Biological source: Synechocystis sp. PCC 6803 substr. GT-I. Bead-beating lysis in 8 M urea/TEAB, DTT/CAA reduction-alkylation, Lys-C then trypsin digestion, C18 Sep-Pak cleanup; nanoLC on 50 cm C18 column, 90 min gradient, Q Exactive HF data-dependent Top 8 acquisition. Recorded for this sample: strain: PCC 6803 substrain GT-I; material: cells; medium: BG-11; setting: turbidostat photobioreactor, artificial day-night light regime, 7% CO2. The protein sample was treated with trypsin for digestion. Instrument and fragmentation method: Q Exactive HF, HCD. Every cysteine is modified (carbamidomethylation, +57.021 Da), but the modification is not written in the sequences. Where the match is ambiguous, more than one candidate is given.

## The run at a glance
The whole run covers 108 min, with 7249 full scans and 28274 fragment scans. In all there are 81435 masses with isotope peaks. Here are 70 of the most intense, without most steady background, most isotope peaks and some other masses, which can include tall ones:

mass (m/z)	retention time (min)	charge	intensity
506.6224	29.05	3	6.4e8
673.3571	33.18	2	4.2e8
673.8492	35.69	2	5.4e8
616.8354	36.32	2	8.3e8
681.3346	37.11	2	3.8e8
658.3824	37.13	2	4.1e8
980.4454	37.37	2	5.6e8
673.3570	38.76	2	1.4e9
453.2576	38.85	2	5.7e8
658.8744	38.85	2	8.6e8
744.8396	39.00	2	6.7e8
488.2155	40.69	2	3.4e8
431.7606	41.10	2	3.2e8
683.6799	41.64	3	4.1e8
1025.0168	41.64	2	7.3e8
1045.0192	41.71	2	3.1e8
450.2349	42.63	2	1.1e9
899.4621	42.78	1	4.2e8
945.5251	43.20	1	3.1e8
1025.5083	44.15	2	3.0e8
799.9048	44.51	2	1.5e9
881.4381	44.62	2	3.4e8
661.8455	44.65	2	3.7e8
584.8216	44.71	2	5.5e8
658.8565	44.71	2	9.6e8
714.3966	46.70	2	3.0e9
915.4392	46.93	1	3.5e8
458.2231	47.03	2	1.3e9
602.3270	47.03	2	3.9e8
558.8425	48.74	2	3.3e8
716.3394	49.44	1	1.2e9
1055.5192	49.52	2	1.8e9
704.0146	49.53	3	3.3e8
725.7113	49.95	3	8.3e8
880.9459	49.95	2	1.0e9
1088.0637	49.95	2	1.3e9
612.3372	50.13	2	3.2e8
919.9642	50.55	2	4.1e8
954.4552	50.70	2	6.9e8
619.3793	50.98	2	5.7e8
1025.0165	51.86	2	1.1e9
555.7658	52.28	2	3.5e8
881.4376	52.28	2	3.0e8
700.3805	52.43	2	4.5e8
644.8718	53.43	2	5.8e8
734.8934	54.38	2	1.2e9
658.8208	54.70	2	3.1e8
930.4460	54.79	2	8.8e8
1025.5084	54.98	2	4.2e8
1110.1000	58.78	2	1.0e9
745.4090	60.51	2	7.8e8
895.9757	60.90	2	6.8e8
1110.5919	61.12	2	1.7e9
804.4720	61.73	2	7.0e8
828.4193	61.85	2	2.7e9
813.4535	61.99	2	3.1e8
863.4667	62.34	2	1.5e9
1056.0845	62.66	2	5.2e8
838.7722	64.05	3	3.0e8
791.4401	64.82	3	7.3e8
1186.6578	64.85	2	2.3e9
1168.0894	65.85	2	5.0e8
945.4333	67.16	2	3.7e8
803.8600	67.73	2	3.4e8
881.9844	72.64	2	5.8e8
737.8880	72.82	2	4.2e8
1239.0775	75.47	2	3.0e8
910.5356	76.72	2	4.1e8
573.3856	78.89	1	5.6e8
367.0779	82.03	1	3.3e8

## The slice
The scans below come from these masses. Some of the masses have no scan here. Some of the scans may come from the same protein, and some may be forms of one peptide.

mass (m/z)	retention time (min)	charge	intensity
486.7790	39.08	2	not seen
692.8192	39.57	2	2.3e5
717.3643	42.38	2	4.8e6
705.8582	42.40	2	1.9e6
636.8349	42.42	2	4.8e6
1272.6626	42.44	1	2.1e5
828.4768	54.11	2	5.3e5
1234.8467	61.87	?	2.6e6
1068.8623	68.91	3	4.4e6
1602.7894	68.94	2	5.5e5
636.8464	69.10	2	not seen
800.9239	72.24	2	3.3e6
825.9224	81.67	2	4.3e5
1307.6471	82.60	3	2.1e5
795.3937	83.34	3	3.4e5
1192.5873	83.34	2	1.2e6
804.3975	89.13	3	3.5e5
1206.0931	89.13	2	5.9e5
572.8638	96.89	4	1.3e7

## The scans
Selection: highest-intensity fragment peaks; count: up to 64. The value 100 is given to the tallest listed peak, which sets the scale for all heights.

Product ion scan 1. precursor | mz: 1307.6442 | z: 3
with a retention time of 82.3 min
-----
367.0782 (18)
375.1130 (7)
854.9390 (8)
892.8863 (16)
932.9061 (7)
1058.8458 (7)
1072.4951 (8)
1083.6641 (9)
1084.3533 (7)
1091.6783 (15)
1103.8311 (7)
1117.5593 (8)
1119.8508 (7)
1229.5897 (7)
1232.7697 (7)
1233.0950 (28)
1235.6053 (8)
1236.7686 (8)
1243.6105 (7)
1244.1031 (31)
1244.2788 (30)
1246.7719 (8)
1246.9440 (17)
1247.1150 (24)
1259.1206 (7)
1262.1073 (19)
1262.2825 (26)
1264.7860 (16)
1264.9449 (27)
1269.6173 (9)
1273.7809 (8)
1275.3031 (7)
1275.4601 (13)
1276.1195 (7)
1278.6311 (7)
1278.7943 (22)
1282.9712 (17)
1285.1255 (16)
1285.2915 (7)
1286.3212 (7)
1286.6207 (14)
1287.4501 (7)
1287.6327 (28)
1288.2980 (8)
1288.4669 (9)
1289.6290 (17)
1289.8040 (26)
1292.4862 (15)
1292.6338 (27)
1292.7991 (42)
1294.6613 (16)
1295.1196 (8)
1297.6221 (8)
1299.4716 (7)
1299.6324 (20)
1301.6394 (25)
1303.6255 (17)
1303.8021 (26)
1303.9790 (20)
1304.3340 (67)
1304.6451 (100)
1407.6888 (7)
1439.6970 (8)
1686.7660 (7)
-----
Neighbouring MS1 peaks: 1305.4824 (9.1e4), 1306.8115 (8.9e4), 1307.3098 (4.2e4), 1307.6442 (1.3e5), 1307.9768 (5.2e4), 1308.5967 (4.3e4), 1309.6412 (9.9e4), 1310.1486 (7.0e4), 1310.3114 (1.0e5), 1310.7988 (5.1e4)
Peaks accounted for: -
Possible identities: unassigned

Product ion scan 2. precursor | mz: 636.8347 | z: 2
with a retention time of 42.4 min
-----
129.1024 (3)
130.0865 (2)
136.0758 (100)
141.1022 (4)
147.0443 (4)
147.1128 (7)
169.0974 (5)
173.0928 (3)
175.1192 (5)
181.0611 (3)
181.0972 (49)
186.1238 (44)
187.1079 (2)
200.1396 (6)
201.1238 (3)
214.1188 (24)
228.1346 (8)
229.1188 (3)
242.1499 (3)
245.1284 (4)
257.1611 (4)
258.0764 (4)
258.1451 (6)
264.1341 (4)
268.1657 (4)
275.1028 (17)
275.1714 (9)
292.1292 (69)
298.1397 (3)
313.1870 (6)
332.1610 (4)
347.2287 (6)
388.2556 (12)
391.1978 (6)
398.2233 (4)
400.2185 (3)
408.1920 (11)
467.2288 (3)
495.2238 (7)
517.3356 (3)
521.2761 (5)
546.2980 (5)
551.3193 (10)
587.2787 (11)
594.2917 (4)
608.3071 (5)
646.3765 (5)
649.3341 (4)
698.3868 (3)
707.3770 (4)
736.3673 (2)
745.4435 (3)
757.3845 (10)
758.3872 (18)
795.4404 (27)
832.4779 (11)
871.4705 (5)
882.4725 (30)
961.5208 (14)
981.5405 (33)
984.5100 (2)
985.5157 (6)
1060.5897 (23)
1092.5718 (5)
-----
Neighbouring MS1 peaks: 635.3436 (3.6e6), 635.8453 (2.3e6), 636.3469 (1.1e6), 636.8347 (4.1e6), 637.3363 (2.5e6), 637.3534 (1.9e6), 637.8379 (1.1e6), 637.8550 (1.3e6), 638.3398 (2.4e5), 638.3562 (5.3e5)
Peaks accounted for: {"y1-H2O": 129.1024, "y1-NH3": 130.0865, "imm(Y)": 136.0758, "y1": 147.1128, "internal VS-H2O": 169.0974, "internal VS": 187.1079, "internal QV-CO": 200.1396, "internal QV": 228.1346, "internal IQ": 242.1499, "internal PF": 245.1284, "y2-H2O": 257.1611, "y2-NH3": 258.1451, "a2": 264.1341, "b2-NH3": 275.1028, "y2": 275.1714, "b2": 292.1292, "internal SPF": 332.1610, "y3": 388.2556, "b3": 391.1978, "y6 2+": 398.2233, "internal PFY": 408.1920, "internal SPFY": 495.2238, "internal PFYI": 521.2761, "y9-H2O 2+": 546.2980, "y4": 551.3193, "internal PFYIQ": 649.3341, "y5": 698.3868, "y6": 795.4404, "y7": 882.4725, "y8": 981.5405, "y9-NH3": 1092.5718}
Possible identities:
1. YQVSPFYIQK (confidence 99%)
Protein: D-alanine--D-alanine ligase (ddl, P73632)
Looks chimeric with: ATINIGIPEADR [z=2] - b2 173.0928, y1 175.1192, b4 400.2185, y5 587.2787, y7 757.3845, y9 984.5100

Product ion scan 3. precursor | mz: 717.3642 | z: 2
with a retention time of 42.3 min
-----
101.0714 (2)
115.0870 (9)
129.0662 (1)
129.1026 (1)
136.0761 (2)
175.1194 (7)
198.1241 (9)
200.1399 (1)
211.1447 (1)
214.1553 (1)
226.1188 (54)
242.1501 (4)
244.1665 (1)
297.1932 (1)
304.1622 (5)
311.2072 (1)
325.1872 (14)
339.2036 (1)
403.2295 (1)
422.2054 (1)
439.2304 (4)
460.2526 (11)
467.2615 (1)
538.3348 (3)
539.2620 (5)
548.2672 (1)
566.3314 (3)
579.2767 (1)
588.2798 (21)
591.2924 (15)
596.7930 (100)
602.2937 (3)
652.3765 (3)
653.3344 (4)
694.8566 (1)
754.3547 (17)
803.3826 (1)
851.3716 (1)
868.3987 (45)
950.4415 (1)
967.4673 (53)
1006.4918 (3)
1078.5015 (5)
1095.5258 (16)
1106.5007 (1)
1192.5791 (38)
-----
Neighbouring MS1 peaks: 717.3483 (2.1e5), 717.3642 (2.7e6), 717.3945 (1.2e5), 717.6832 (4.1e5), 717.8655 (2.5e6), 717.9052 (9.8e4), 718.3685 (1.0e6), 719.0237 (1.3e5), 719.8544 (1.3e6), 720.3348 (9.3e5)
Peaks accounted for: {"a2": 101.0714, "b2": 129.0662, "imm(Y)": 136.0761, "y1": 175.1194, "internal PQ-CO": 198.1241, "internal LP": 211.1447, "a3": 214.1553, "internal PQ": 226.1188, "b3": 242.1501, "y2": 304.1622, "a4": 311.2072, "internal PQV": 325.1872, "b4": 339.2036, "y3": 403.2295, "internal PQVN": 439.2304, "y4": 460.2526, "b5": 467.2615, "a6": 538.3348, "y9-H2O 2+": 539.2620, "y9 2+": 548.2672, "b6": 566.3314, "y10-NH3 2+": 588.2798, "y5": 591.2924, "y10 2+": 596.7930, "internal PQVNY": 602.2937, "y11 2+": 653.3344, "y6": 754.3547, "y7-NH3": 851.3716, "y7": 868.3987, "y8-NH3": 950.4415, "y8": 967.4673, "y9-NH3": 1078.5015, "y9": 1095.5258, "y10": 1192.5791}
Possible identities:
1. AGLPQVNYMGVER (confidence 99%)
Protein: D-alanine--D-alanine ligase (ddl, P73632)

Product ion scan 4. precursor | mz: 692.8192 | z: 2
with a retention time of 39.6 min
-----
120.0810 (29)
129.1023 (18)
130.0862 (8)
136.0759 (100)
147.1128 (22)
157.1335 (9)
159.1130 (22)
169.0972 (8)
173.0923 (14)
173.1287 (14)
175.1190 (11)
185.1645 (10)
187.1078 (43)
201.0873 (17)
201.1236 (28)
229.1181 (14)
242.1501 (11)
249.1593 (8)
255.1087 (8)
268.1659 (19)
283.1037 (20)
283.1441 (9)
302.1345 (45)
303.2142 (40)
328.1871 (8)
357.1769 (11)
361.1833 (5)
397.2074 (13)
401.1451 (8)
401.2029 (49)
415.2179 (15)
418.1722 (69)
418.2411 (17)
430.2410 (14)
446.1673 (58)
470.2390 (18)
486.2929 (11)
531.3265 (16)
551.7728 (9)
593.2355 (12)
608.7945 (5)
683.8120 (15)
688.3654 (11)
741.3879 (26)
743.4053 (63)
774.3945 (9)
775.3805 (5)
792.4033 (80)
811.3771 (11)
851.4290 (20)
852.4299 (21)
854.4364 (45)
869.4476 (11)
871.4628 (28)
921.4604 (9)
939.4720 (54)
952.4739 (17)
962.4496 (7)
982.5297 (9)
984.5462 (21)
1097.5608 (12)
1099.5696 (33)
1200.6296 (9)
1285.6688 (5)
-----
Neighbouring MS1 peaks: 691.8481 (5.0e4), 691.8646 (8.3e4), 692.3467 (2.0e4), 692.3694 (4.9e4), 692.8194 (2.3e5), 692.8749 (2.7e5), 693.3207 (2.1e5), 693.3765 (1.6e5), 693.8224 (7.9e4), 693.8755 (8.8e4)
Peaks accounted for: {"imm(F)": 120.0810, "y1-H2O": 129.1023, "y1-NH3": 130.0862, "imm(Y)": 136.0759, "y1": 147.1128, "a4": 255.1087, "b4": 283.1037, "y2": 303.2142, "a5": 418.1722, "y3": 418.2411, "b5": 446.1673, "y7 2+": 470.2390, "y4": 531.3265, "y8 2+": 551.7728, "b6": 593.2355, "y10 2+": 608.7945, "prec-H2O 2+": 683.8120, "y6-H2O": 774.3945, "y6-NH3": 775.3805, "y6": 792.4033, "y7-H2O": 921.4604, "y7": 939.4720}
Possible identities:
1. Q(-nh3)GGGYFTCLDRK (confidence 75%)
Protein: Renin-binding protein (slr1975, P74124), if the peptide is right

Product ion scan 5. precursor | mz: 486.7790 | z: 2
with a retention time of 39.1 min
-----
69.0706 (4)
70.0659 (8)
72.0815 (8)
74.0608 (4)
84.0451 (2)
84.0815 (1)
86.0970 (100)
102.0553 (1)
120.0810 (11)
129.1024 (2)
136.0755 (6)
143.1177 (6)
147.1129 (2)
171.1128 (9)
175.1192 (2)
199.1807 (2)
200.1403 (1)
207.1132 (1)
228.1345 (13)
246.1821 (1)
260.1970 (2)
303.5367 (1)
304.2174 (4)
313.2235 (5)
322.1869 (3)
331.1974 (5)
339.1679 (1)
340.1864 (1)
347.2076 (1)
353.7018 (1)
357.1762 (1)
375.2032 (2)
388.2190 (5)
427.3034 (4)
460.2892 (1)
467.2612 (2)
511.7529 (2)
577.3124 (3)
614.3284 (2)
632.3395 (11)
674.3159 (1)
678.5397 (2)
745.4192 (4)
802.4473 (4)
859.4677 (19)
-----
Peaks accounted for: {"imm(P)": 70.0659, "imm(K-NH3)": 84.0815, "imm(L/I)": 86.0970, "imm(F)": 120.0810, "y1-H2O": 129.1024, "a2": 143.1177, "y1": 147.1129, "b2": 171.1128, "a3": 200.1403, "b3": 228.1345, "y3": 331.1974, "internal PGPS": 339.1679, "internal GGLF": 375.2032, "y4": 388.2190, "y5-H2O": 467.2612, "y6-H2O": 614.3284, "y6": 632.3395, "y7": 745.4192, "y8": 802.4473, "y9": 859.4677}
Possible identities:
1. IGGLFPGPSK (confidence 99%)
Protein: Magnesium-protoporphyrin O-methyltransferase (chlM, Q55467)

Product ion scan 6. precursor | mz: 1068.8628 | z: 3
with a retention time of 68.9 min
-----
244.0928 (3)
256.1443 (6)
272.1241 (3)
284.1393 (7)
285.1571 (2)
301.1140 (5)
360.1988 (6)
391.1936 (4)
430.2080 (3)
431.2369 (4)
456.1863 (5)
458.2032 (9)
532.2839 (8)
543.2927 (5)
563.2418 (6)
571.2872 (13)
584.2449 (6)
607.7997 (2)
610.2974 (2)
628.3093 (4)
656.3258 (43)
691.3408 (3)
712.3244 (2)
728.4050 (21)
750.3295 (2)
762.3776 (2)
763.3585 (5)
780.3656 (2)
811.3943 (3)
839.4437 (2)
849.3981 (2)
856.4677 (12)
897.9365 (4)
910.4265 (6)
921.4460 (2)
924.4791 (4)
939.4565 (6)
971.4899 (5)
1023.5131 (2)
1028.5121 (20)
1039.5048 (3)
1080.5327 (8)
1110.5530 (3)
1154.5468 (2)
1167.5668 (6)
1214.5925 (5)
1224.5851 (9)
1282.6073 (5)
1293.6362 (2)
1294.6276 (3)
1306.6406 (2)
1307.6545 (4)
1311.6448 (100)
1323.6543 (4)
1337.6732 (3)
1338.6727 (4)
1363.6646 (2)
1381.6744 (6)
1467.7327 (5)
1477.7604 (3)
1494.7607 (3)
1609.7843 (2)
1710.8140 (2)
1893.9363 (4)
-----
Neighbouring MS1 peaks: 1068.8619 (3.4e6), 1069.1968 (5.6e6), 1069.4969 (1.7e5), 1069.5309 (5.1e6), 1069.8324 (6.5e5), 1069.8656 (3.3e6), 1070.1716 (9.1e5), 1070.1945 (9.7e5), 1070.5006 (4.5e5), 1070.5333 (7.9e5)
Peaks accounted for: {"internal DQ": 244.0928, "internal PW-CO": 256.1443, "b3": 272.1241, "internal PW": 284.1393, "internal QGV": 285.1571, "internal DQG": 301.1140, "y3": 360.1988, "a4": 430.2080, "y4": 431.2369, "internal PWGD": 456.1863, "b4": 458.2032, "y5": 532.2839, "a5": 543.2927, "b5": 571.2872, "internal PWGDQ": 584.2449, "y11 2+": 607.7997, "b6-H2O": 610.2974, "b6": 628.3093, "y12 2+": 656.3258, "y7": 728.4050, "y8-NH3": 839.4437, "y8": 856.4677, "b9-H2O": 921.4460, "b9": 939.4565, "y9": 971.4899, "y10": 1028.5121, "b11": 1154.5468, "y11": 1214.5925, "b12": 1282.6073, "y12-H2O": 1293.6362, "y12-NH3": 1294.6276, "y12": 1311.6448, "b13-H2O": 1363.6646, "b13": 1381.6744, "y14": 1467.7327, "b14": 1494.7607, "b15": 1609.7843, "y16": 1710.8140, "b18": 1893.9363}
Possible identities:
1. N(deam)GVWLGPDVSQQVLDQGVPWGDQPVTAGQR (confidence 98%)
Protein: D-alanine--D-alanine ligase (ddl, P73632)

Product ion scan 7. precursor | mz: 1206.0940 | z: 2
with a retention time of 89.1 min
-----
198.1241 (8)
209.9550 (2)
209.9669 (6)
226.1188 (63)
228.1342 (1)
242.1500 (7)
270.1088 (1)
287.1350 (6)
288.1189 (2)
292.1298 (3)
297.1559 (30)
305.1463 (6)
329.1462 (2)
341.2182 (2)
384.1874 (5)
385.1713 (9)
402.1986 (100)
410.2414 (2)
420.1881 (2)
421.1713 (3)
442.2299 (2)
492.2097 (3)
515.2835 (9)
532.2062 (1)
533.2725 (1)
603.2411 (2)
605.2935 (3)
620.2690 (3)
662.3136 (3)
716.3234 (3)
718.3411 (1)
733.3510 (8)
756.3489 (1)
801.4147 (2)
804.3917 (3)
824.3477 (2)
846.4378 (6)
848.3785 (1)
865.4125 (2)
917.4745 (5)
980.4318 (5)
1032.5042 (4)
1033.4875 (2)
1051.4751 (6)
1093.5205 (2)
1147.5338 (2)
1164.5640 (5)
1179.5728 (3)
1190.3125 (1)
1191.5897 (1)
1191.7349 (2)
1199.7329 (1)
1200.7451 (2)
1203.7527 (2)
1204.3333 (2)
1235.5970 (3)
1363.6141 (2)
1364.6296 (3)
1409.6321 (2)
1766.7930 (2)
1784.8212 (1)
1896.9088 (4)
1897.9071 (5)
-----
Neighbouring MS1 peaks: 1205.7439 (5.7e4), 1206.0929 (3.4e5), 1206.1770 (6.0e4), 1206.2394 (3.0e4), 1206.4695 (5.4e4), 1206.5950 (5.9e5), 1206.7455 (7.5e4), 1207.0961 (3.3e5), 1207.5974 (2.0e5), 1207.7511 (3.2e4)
Peaks accounted for: {"internal PQ-CO": 198.1241, "internal PQ": 226.1188, "internal LN": 228.1342, "b2": 242.1500, "y3-H2O": 287.1350, "y3-NH3": 288.1189, "internal QY": 292.1298, "internal PQA": 297.1559, "y3": 305.1463, "internal QEA": 329.1462, "internal LNL": 341.2182, "y4-H2O": 384.1874, "y4-NH3": 385.1713, "y4": 402.1986, "internal LPQA": 410.2414, "internal QYQ": 420.1881, "internal YQE": 421.1713, "internal QEAL": 442.2299, "internal YQEA": 492.2097, "y5": 515.2835, "b4": 533.2725, "b5": 662.3136, "b6-NH3": 716.3234, "b6": 733.3510, "b7": 846.4378, "b8": 917.4745, "b9": 1032.5042, "b10": 1179.5728, "b12": 1409.6321, "b15-NH3": 1766.7930, "b16": 1896.9088, "b16 isotope": 1897.9071}
Possible identities:
1. IQYQEALADFDS(fo)FLNLLPQAS (confidence 85%)
Protein: CyanoQ (psbQ, P73048)

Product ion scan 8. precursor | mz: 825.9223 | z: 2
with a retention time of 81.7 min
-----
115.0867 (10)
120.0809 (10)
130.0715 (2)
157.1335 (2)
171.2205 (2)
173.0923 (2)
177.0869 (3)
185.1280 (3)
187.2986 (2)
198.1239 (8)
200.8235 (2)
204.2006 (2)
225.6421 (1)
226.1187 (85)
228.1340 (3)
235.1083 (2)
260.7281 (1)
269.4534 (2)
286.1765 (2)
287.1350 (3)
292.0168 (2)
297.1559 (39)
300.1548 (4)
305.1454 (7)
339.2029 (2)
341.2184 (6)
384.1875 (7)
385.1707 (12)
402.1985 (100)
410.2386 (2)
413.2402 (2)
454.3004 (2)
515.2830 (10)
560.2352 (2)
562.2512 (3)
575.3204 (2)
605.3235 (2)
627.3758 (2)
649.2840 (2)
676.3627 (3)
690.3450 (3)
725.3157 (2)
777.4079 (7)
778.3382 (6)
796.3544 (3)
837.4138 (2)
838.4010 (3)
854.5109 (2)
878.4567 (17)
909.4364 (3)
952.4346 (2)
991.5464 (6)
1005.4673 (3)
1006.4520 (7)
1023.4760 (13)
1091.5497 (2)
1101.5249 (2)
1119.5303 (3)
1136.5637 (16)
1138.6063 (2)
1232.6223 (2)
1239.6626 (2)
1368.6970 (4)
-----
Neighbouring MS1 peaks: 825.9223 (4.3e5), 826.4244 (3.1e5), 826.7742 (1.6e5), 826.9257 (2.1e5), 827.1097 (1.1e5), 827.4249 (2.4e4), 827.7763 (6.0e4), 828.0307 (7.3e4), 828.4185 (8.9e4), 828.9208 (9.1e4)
Relative to scan 7, this peptide measures about 760.34 Da lighter. Shared peaks include that scan's y3, y4 and y5. Moved by the same mass: scan 7's b12 to 649.2840 (b6 here), b16 to 1136.5637 (b10 here).
Peaks accounted for: {"imm(F)": 120.0809, "a2": 157.1335, "y2": 177.0869, "b2": 185.1280, "internal PQ-CO": 198.1239, "internal PQ": 226.1187, "internal LN": 228.1340, "internal SF": 235.1083, "y3-H2O": 287.1350, "internal PQA": 297.1559, "b3": 300.1548, "y3": 305.1454, "internal LPQ": 339.2029, "internal LNL": 341.2184, "y4-H2O": 384.1875, "y4-NH3": 385.1707, "y4": 402.1985, "internal LPQA": 410.2386, "internal LNLL": 454.3004, "y5": 515.2830, "b5": 562.2512, "b6": 649.2840, "b7-H2O": 778.3382, "b7": 796.3544, "b8": 909.4364, "b9-H2O": 1005.4673, "b9-NH3": 1006.4520, "b9": 1023.4760, "b10-NH3": 1119.5303, "b10": 1136.5637, "b11-NH3": 1232.6223}
Possible identities:
1. LADFDSFLNLLPQAS (confidence 99%)
Protein: CyanoQ (psbQ, P73048)

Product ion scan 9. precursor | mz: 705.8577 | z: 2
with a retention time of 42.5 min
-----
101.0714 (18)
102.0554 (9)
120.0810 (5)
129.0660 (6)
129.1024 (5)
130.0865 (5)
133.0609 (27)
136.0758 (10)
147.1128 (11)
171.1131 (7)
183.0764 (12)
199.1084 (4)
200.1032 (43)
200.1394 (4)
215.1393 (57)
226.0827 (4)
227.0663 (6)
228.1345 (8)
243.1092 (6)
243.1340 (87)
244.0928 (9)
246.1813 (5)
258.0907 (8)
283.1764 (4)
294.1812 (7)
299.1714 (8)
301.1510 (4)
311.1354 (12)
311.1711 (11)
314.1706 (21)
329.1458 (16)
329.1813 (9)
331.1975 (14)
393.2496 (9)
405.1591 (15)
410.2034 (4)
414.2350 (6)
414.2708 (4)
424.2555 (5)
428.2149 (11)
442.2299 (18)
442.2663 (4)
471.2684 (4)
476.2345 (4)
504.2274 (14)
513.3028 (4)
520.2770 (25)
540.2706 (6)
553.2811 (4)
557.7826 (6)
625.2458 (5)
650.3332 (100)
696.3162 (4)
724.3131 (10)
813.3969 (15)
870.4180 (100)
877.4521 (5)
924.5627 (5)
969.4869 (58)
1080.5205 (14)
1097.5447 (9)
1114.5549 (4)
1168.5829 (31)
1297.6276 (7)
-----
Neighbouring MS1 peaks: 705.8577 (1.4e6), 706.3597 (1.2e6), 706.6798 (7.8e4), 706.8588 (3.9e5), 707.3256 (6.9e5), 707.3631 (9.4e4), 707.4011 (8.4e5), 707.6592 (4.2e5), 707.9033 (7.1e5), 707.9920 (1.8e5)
Peaks accounted for: {"imm(Q)": 101.0714, "imm(E)": 102.0554, "imm(F)": 120.0810, "y1-H2O": 129.1024, "y1-NH3": 130.0865, "imm(Y)": 136.0758, "y1": 147.1128, "internal AQ": 200.1032, "internal QV-CO": 200.1394, "a2": 215.1393, "internal QV": 228.1345, "b2": 243.1340, "y2": 246.1813, "internal PC": 258.0907, "internal AQV": 299.1714, "internal EAQ-H2O": 311.1354, "b3": 314.1706, "internal EAQ": 329.1458, "y3": 393.2496, "internal PCF": 405.1591, "a4": 414.2350, "internal EAQV": 428.2149, "b4": 442.2299, "internal PCFV": 504.2274, "y4": 553.2811, "y5": 650.3332, "y6": 813.3969, "y7": 870.4180, "y8": 969.4869, "y9-NH3": 1080.5205, "y9": 1097.5447, "y10": 1168.5829, "y11": 1297.6276}
Possible identities:
1. IEAQVGYPCFVK (confidence 99%)
Protein: D-alanine--D-alanine ligase (ddl, P73632)

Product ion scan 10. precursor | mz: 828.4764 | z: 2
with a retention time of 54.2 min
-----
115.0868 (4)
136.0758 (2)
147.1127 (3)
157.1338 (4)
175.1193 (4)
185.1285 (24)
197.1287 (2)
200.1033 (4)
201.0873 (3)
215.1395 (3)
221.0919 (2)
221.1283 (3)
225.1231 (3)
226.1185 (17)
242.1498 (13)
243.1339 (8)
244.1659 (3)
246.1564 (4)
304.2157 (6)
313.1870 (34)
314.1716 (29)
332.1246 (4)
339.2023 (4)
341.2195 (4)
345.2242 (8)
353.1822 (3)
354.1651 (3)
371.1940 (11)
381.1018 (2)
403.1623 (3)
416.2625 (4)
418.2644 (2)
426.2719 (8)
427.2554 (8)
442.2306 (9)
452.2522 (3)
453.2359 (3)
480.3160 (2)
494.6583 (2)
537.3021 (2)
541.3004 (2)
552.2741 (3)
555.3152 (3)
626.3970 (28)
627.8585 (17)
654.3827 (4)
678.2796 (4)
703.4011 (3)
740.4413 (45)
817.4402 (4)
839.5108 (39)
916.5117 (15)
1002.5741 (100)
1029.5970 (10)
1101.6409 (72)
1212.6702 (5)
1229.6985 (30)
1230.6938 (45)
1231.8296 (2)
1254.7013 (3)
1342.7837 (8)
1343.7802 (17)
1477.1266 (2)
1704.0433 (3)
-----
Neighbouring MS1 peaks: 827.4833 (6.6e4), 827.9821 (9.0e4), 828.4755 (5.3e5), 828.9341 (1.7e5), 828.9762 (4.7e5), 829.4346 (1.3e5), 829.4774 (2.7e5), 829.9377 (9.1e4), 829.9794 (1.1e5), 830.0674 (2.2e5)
Peaks accounted for: {"imm(Y)": 136.0758, "a2": 157.1338, "y1": 175.1193, "b2": 185.1285, "internal AQ(deam)": 201.0873, "internal Q(deam)L-CO": 215.1395, "internal LQ": 242.1498, "internal Q(deam)L": 243.1339, "y2": 246.1564, "b3": 314.1716, "internal LQV": 341.2195, "y3": 345.2242, "internal Q(deam)LQ": 371.1940, "y4": 416.2625, "b4": 427.2554, "internal AQ(deam)LQ": 442.2306, "b5-H2O": 537.3021, "b5": 555.3152, "y6": 626.3970, "b6": 654.3827, "y7": 740.4413, "b7": 817.4402, "y8": 839.5108, "b8": 916.5117, "y9": 1002.5741, "y10": 1101.6409, "y11-NH3": 1212.6702, "y11": 1229.6985, "y12": 1342.7837}
Possible identities:
1. IAQ(deam)LQVYVNPIAVAR (confidence 65%)
2. IAQLQ(deam)VYVNPIAVAR (confidence 35%)
The doubt is over which residue is modified.
Protein: CyanoQ (psbQ, P73048)

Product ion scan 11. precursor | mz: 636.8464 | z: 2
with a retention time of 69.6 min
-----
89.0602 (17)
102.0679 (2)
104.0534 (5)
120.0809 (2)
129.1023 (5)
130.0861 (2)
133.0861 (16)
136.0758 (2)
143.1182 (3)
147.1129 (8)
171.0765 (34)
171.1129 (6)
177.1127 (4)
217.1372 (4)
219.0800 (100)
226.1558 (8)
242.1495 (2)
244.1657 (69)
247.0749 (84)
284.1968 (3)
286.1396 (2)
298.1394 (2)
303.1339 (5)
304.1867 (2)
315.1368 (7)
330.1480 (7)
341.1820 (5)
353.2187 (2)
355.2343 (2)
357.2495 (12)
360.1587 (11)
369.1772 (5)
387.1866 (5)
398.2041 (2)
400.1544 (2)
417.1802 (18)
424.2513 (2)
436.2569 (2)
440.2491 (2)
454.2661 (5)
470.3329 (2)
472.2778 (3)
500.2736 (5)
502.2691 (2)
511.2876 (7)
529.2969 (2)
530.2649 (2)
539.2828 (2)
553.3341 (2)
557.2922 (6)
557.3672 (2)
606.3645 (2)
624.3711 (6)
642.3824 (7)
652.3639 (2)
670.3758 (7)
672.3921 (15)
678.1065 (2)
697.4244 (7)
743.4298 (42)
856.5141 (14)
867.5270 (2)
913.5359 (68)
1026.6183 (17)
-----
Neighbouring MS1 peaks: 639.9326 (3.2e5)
Peaks accounted for: {"imm(M)": 104.0534, "y1-H2O": 129.1023, "y1-NH3": 130.0861, "internal LG-CO": 143.1182, "y1": 147.1129, "internal LG": 171.1129, "a2": 219.0800, "y2-H2O": 226.1558, "internal GLA": 242.1495, "y2": 244.1657, "b2": 247.0749, "internal LGL": 284.1968, "internal LGLA": 355.2343, "y3": 357.2495, "b3": 360.1587, "internal LAS(fo)S": 387.1866, "b4": 417.1802, "y4": 470.3329, "a5": 502.2691, "b5": 530.2649, "y5": 557.3672, "y6": 672.3921, "y7": 743.4298, "y8": 856.5141, "y9": 913.5359, "y10": 1026.6183}
Possible identities:
1. DMLGLAS(fo)SLLPK (confidence 85%)
2. DMLGLASS(fo)LLPK (confidence 5%)
The doubt is over which residue is modified.
Protein: CyanoQ (psbQ, P73048)

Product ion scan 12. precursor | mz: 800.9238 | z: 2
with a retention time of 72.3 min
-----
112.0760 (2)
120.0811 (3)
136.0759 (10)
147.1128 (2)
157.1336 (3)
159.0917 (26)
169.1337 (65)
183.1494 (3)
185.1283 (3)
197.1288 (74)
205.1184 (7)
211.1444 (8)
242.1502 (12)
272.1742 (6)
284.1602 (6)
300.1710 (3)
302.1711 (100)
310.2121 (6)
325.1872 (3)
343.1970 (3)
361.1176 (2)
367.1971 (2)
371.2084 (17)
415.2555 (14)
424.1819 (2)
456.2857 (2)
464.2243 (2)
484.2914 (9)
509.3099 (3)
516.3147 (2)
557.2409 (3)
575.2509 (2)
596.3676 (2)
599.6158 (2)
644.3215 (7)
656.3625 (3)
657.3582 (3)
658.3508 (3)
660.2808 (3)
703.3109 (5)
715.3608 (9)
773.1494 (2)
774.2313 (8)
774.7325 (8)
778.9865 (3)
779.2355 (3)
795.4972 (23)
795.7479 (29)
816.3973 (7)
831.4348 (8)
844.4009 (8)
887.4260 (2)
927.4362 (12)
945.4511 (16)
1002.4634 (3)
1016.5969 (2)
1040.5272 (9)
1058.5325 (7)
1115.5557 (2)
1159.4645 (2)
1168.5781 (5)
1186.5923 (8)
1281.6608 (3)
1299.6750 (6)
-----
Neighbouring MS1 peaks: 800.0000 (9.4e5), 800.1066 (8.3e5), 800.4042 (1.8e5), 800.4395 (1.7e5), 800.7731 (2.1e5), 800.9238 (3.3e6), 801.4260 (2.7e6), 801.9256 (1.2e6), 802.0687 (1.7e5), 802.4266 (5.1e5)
Peaks accounted for: {"a2": 157.1336, "imm(W)": 159.0917, "internal PV-CO": 169.1337, "internal LP-CO": 183.1494, "b2": 185.1283, "internal PV": 197.1288, "y2": 205.1184, "internal LP": 211.1444, "internal LQ": 242.1502, "internal LW-CO": 272.1742, "y3-H2O": 284.1602, "internal LW": 300.1710, "y3": 302.1711, "internal LPV": 310.2121, "internal TLQ-H2O": 325.1872, "internal TLQ": 343.1970, "internal CAE": 361.1176, "b3": 371.2084, "y4": 415.2555, "b4": 484.2914, "b5": 644.3215, "b6": 715.3608, "b7": 844.4009, "b8-H2O": 927.4362, "b8": 945.4511, "b9-H2O": 1040.5272, "b9": 1058.5325, "b10-H2O": 1168.5781, "b10": 1186.5923, "b11-H2O": 1281.6608, "b11": 1299.6750}
Possible identities:
1. ALWLCAETLQLPVS (confidence 99%)
Protein: Renin-binding protein (slr1975, P74124)

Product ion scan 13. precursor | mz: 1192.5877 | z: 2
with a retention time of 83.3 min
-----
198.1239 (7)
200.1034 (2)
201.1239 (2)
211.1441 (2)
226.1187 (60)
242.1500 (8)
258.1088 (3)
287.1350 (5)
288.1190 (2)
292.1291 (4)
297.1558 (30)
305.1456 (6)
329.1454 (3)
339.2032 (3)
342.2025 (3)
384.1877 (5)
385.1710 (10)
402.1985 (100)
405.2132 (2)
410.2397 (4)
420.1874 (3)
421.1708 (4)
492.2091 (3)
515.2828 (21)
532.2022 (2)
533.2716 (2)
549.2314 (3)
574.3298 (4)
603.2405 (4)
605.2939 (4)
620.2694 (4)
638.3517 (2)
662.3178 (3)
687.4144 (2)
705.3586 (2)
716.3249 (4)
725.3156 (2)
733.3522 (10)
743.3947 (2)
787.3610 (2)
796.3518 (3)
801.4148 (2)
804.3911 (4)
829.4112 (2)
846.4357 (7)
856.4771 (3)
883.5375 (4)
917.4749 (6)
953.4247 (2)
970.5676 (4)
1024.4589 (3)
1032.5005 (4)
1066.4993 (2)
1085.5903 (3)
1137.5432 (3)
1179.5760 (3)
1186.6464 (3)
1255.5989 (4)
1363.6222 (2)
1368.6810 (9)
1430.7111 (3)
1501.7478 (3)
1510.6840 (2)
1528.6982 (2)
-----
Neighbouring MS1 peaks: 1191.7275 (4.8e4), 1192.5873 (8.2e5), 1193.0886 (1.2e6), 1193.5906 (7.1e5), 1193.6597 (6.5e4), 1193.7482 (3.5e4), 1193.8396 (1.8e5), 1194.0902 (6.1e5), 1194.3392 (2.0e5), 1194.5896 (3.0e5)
Compared with scan 7, the neutral mass is about 27.01 Da lighter. Recurring here: that scan's b6, b7, b8, b9, b10, y3, y4 and y5.
Peaks accounted for: {"internal PQ-CO": 198.1239, "internal QA": 200.1034, "internal LP": 211.1441, "internal PQ": 226.1187, "b2": 242.1500, "internal QE": 258.1088, "y3-H2O": 287.1350, "y3-NH3": 288.1190, "internal QY": 292.1291, "internal PQA": 297.1558, "y3": 305.1456, "internal QEA": 329.1454, "internal LPQ": 339.2032, "internal LN(deam)L": 342.2025, "y4-H2O": 384.1877, "y4-NH3": 385.1710, "y4": 402.1985, "b3": 405.2132, "internal LPQA": 410.2397, "internal QYQ": 420.1874, "internal YQE": 421.1708, "internal YQEA": 492.2091, "y5": 515.2828, "b4": 533.2716, "internal QYQE": 549.2314, "b5": 662.3178, "a6": 705.3586, "b6-NH3": 716.3249, "b6": 733.3522, "y7": 743.3947, "b7-NH3": 829.4112, "b7": 846.4357, "y8": 856.4771, "b8": 917.4749, "b9": 1032.5005, "b10": 1179.5760, "b12-H2O": 1363.6222, "b13-H2O": 1510.6840, "b13": 1528.6982}
Possible identities:
1. IQYQEALADFDSFLN(deam)LLPQAS (confidence 98%)
Protein: CyanoQ (psbQ, P73048)

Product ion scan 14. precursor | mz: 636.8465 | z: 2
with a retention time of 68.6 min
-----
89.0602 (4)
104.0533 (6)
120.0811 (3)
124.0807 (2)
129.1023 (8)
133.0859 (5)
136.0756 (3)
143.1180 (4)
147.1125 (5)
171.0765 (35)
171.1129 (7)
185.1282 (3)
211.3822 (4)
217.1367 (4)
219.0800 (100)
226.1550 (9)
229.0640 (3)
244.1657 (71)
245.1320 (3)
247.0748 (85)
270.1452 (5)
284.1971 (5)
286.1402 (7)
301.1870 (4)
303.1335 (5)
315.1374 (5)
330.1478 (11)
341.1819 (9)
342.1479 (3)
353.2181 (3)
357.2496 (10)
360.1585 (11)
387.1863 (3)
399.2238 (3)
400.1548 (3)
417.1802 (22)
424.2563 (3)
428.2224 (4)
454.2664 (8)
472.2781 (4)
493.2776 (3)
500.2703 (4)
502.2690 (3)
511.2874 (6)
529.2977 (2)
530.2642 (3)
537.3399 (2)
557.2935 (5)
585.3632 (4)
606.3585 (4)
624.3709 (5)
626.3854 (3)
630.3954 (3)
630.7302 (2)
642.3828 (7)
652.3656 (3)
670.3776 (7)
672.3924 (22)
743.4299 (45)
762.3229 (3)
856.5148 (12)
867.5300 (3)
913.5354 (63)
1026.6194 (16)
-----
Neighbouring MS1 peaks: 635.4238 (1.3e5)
Same precursor as scan 11. A modification may sit on another residue here, which would move the fragments between the two sites. The peaks in common include that scan's y1, y2, y3, y6, y7, y8, y9 and y10.
Peaks accounted for: {"imm(M)": 104.0533, "y1-H2O": 129.1023, "internal LG-CO": 143.1180, "y1": 147.1125, "internal LG": 171.1129, "internal LA": 185.1282, "internal ML-CO": 217.1367, "a2": 219.0800, "y2-H2O": 226.1550, "b2-H2O": 229.0640, "y2": 244.1657, "internal ML": 245.1320, "b2": 247.0748, "internal LGL": 284.1971, "b3-H2O": 342.1479, "y3": 357.2496, "b3": 360.1585, "internal LASS(fo)": 387.1863, "b4": 417.1802, "a5": 502.2690, "b5": 530.2642, "y5": 585.3632, "y6": 672.3924, "y7": 743.4299, "y8": 856.5148, "y9": 913.5354, "y10": 1026.6194}
Possible identities:
1. DMLGLASS(fo)LLPK (confidence 80%)
2. DMLGLAS(fo)SLLPK (confidence 5%)
The doubt is over which residue is modified.
Protein: CyanoQ (psbQ, P73048)

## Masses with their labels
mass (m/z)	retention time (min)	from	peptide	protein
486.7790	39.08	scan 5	IGGLFPGPSK	chlM
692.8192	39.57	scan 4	Q(-nh3)GGGYFTCLDRK (uncertain)	Renin-binding protein (P74124), if the peptide is right
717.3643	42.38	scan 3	AGLPQVNYMGVER	ddl
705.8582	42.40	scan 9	IEAQVGYPCFVK	ddl
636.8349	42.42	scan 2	YQVSPFYIQK	ddl
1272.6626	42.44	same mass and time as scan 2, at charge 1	YQVSPFYIQK	ddl
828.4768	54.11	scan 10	IAQ(deam)LQVYVNPIAVAR (site uncertain)	psbQ
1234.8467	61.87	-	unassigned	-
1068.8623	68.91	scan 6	N(deam)GVWLGPDVSQQVLDQGVPWGDQPVTAGQR	ddl
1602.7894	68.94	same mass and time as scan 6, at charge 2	N(deam)GVWLGPDVSQQVLDQGVPWGDQPVTAGQR	ddl
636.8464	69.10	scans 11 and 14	DMLGLAS(fo)SLLPK (site uncertain)	psbQ
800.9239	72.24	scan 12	ALWLCAETLQLPVS	Renin-binding protein (P74124)
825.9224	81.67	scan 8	LADFDSFLNLLPQAS	psbQ
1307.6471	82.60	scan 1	unassigned	-
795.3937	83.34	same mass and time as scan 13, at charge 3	IQYQEALADFDSFLN(deam)LLPQAS	psbQ
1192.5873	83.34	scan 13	IQYQEALADFDSFLN(deam)LLPQAS	psbQ
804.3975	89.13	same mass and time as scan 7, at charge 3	IQYQEALADFDS(fo)FLNLLPQAS	psbQ
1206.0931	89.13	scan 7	IQYQEALADFDS(fo)FLNLLPQAS	psbQ
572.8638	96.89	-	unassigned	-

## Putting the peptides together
- Scans 2, 3, 6 and 9: 4 peptides of D-alanine--D-alanine ligase (ddl, P73632). These scans cover residues 37-76, 138-150 and 167-178 of its 354 residues.
- Scans 7, 8, 10, 11, 13 and 14: 4 peptides of CyanoQ (psbQ, P73048). These scans cover residues 38-52, 85-96 and 129-149 of its 149 residues.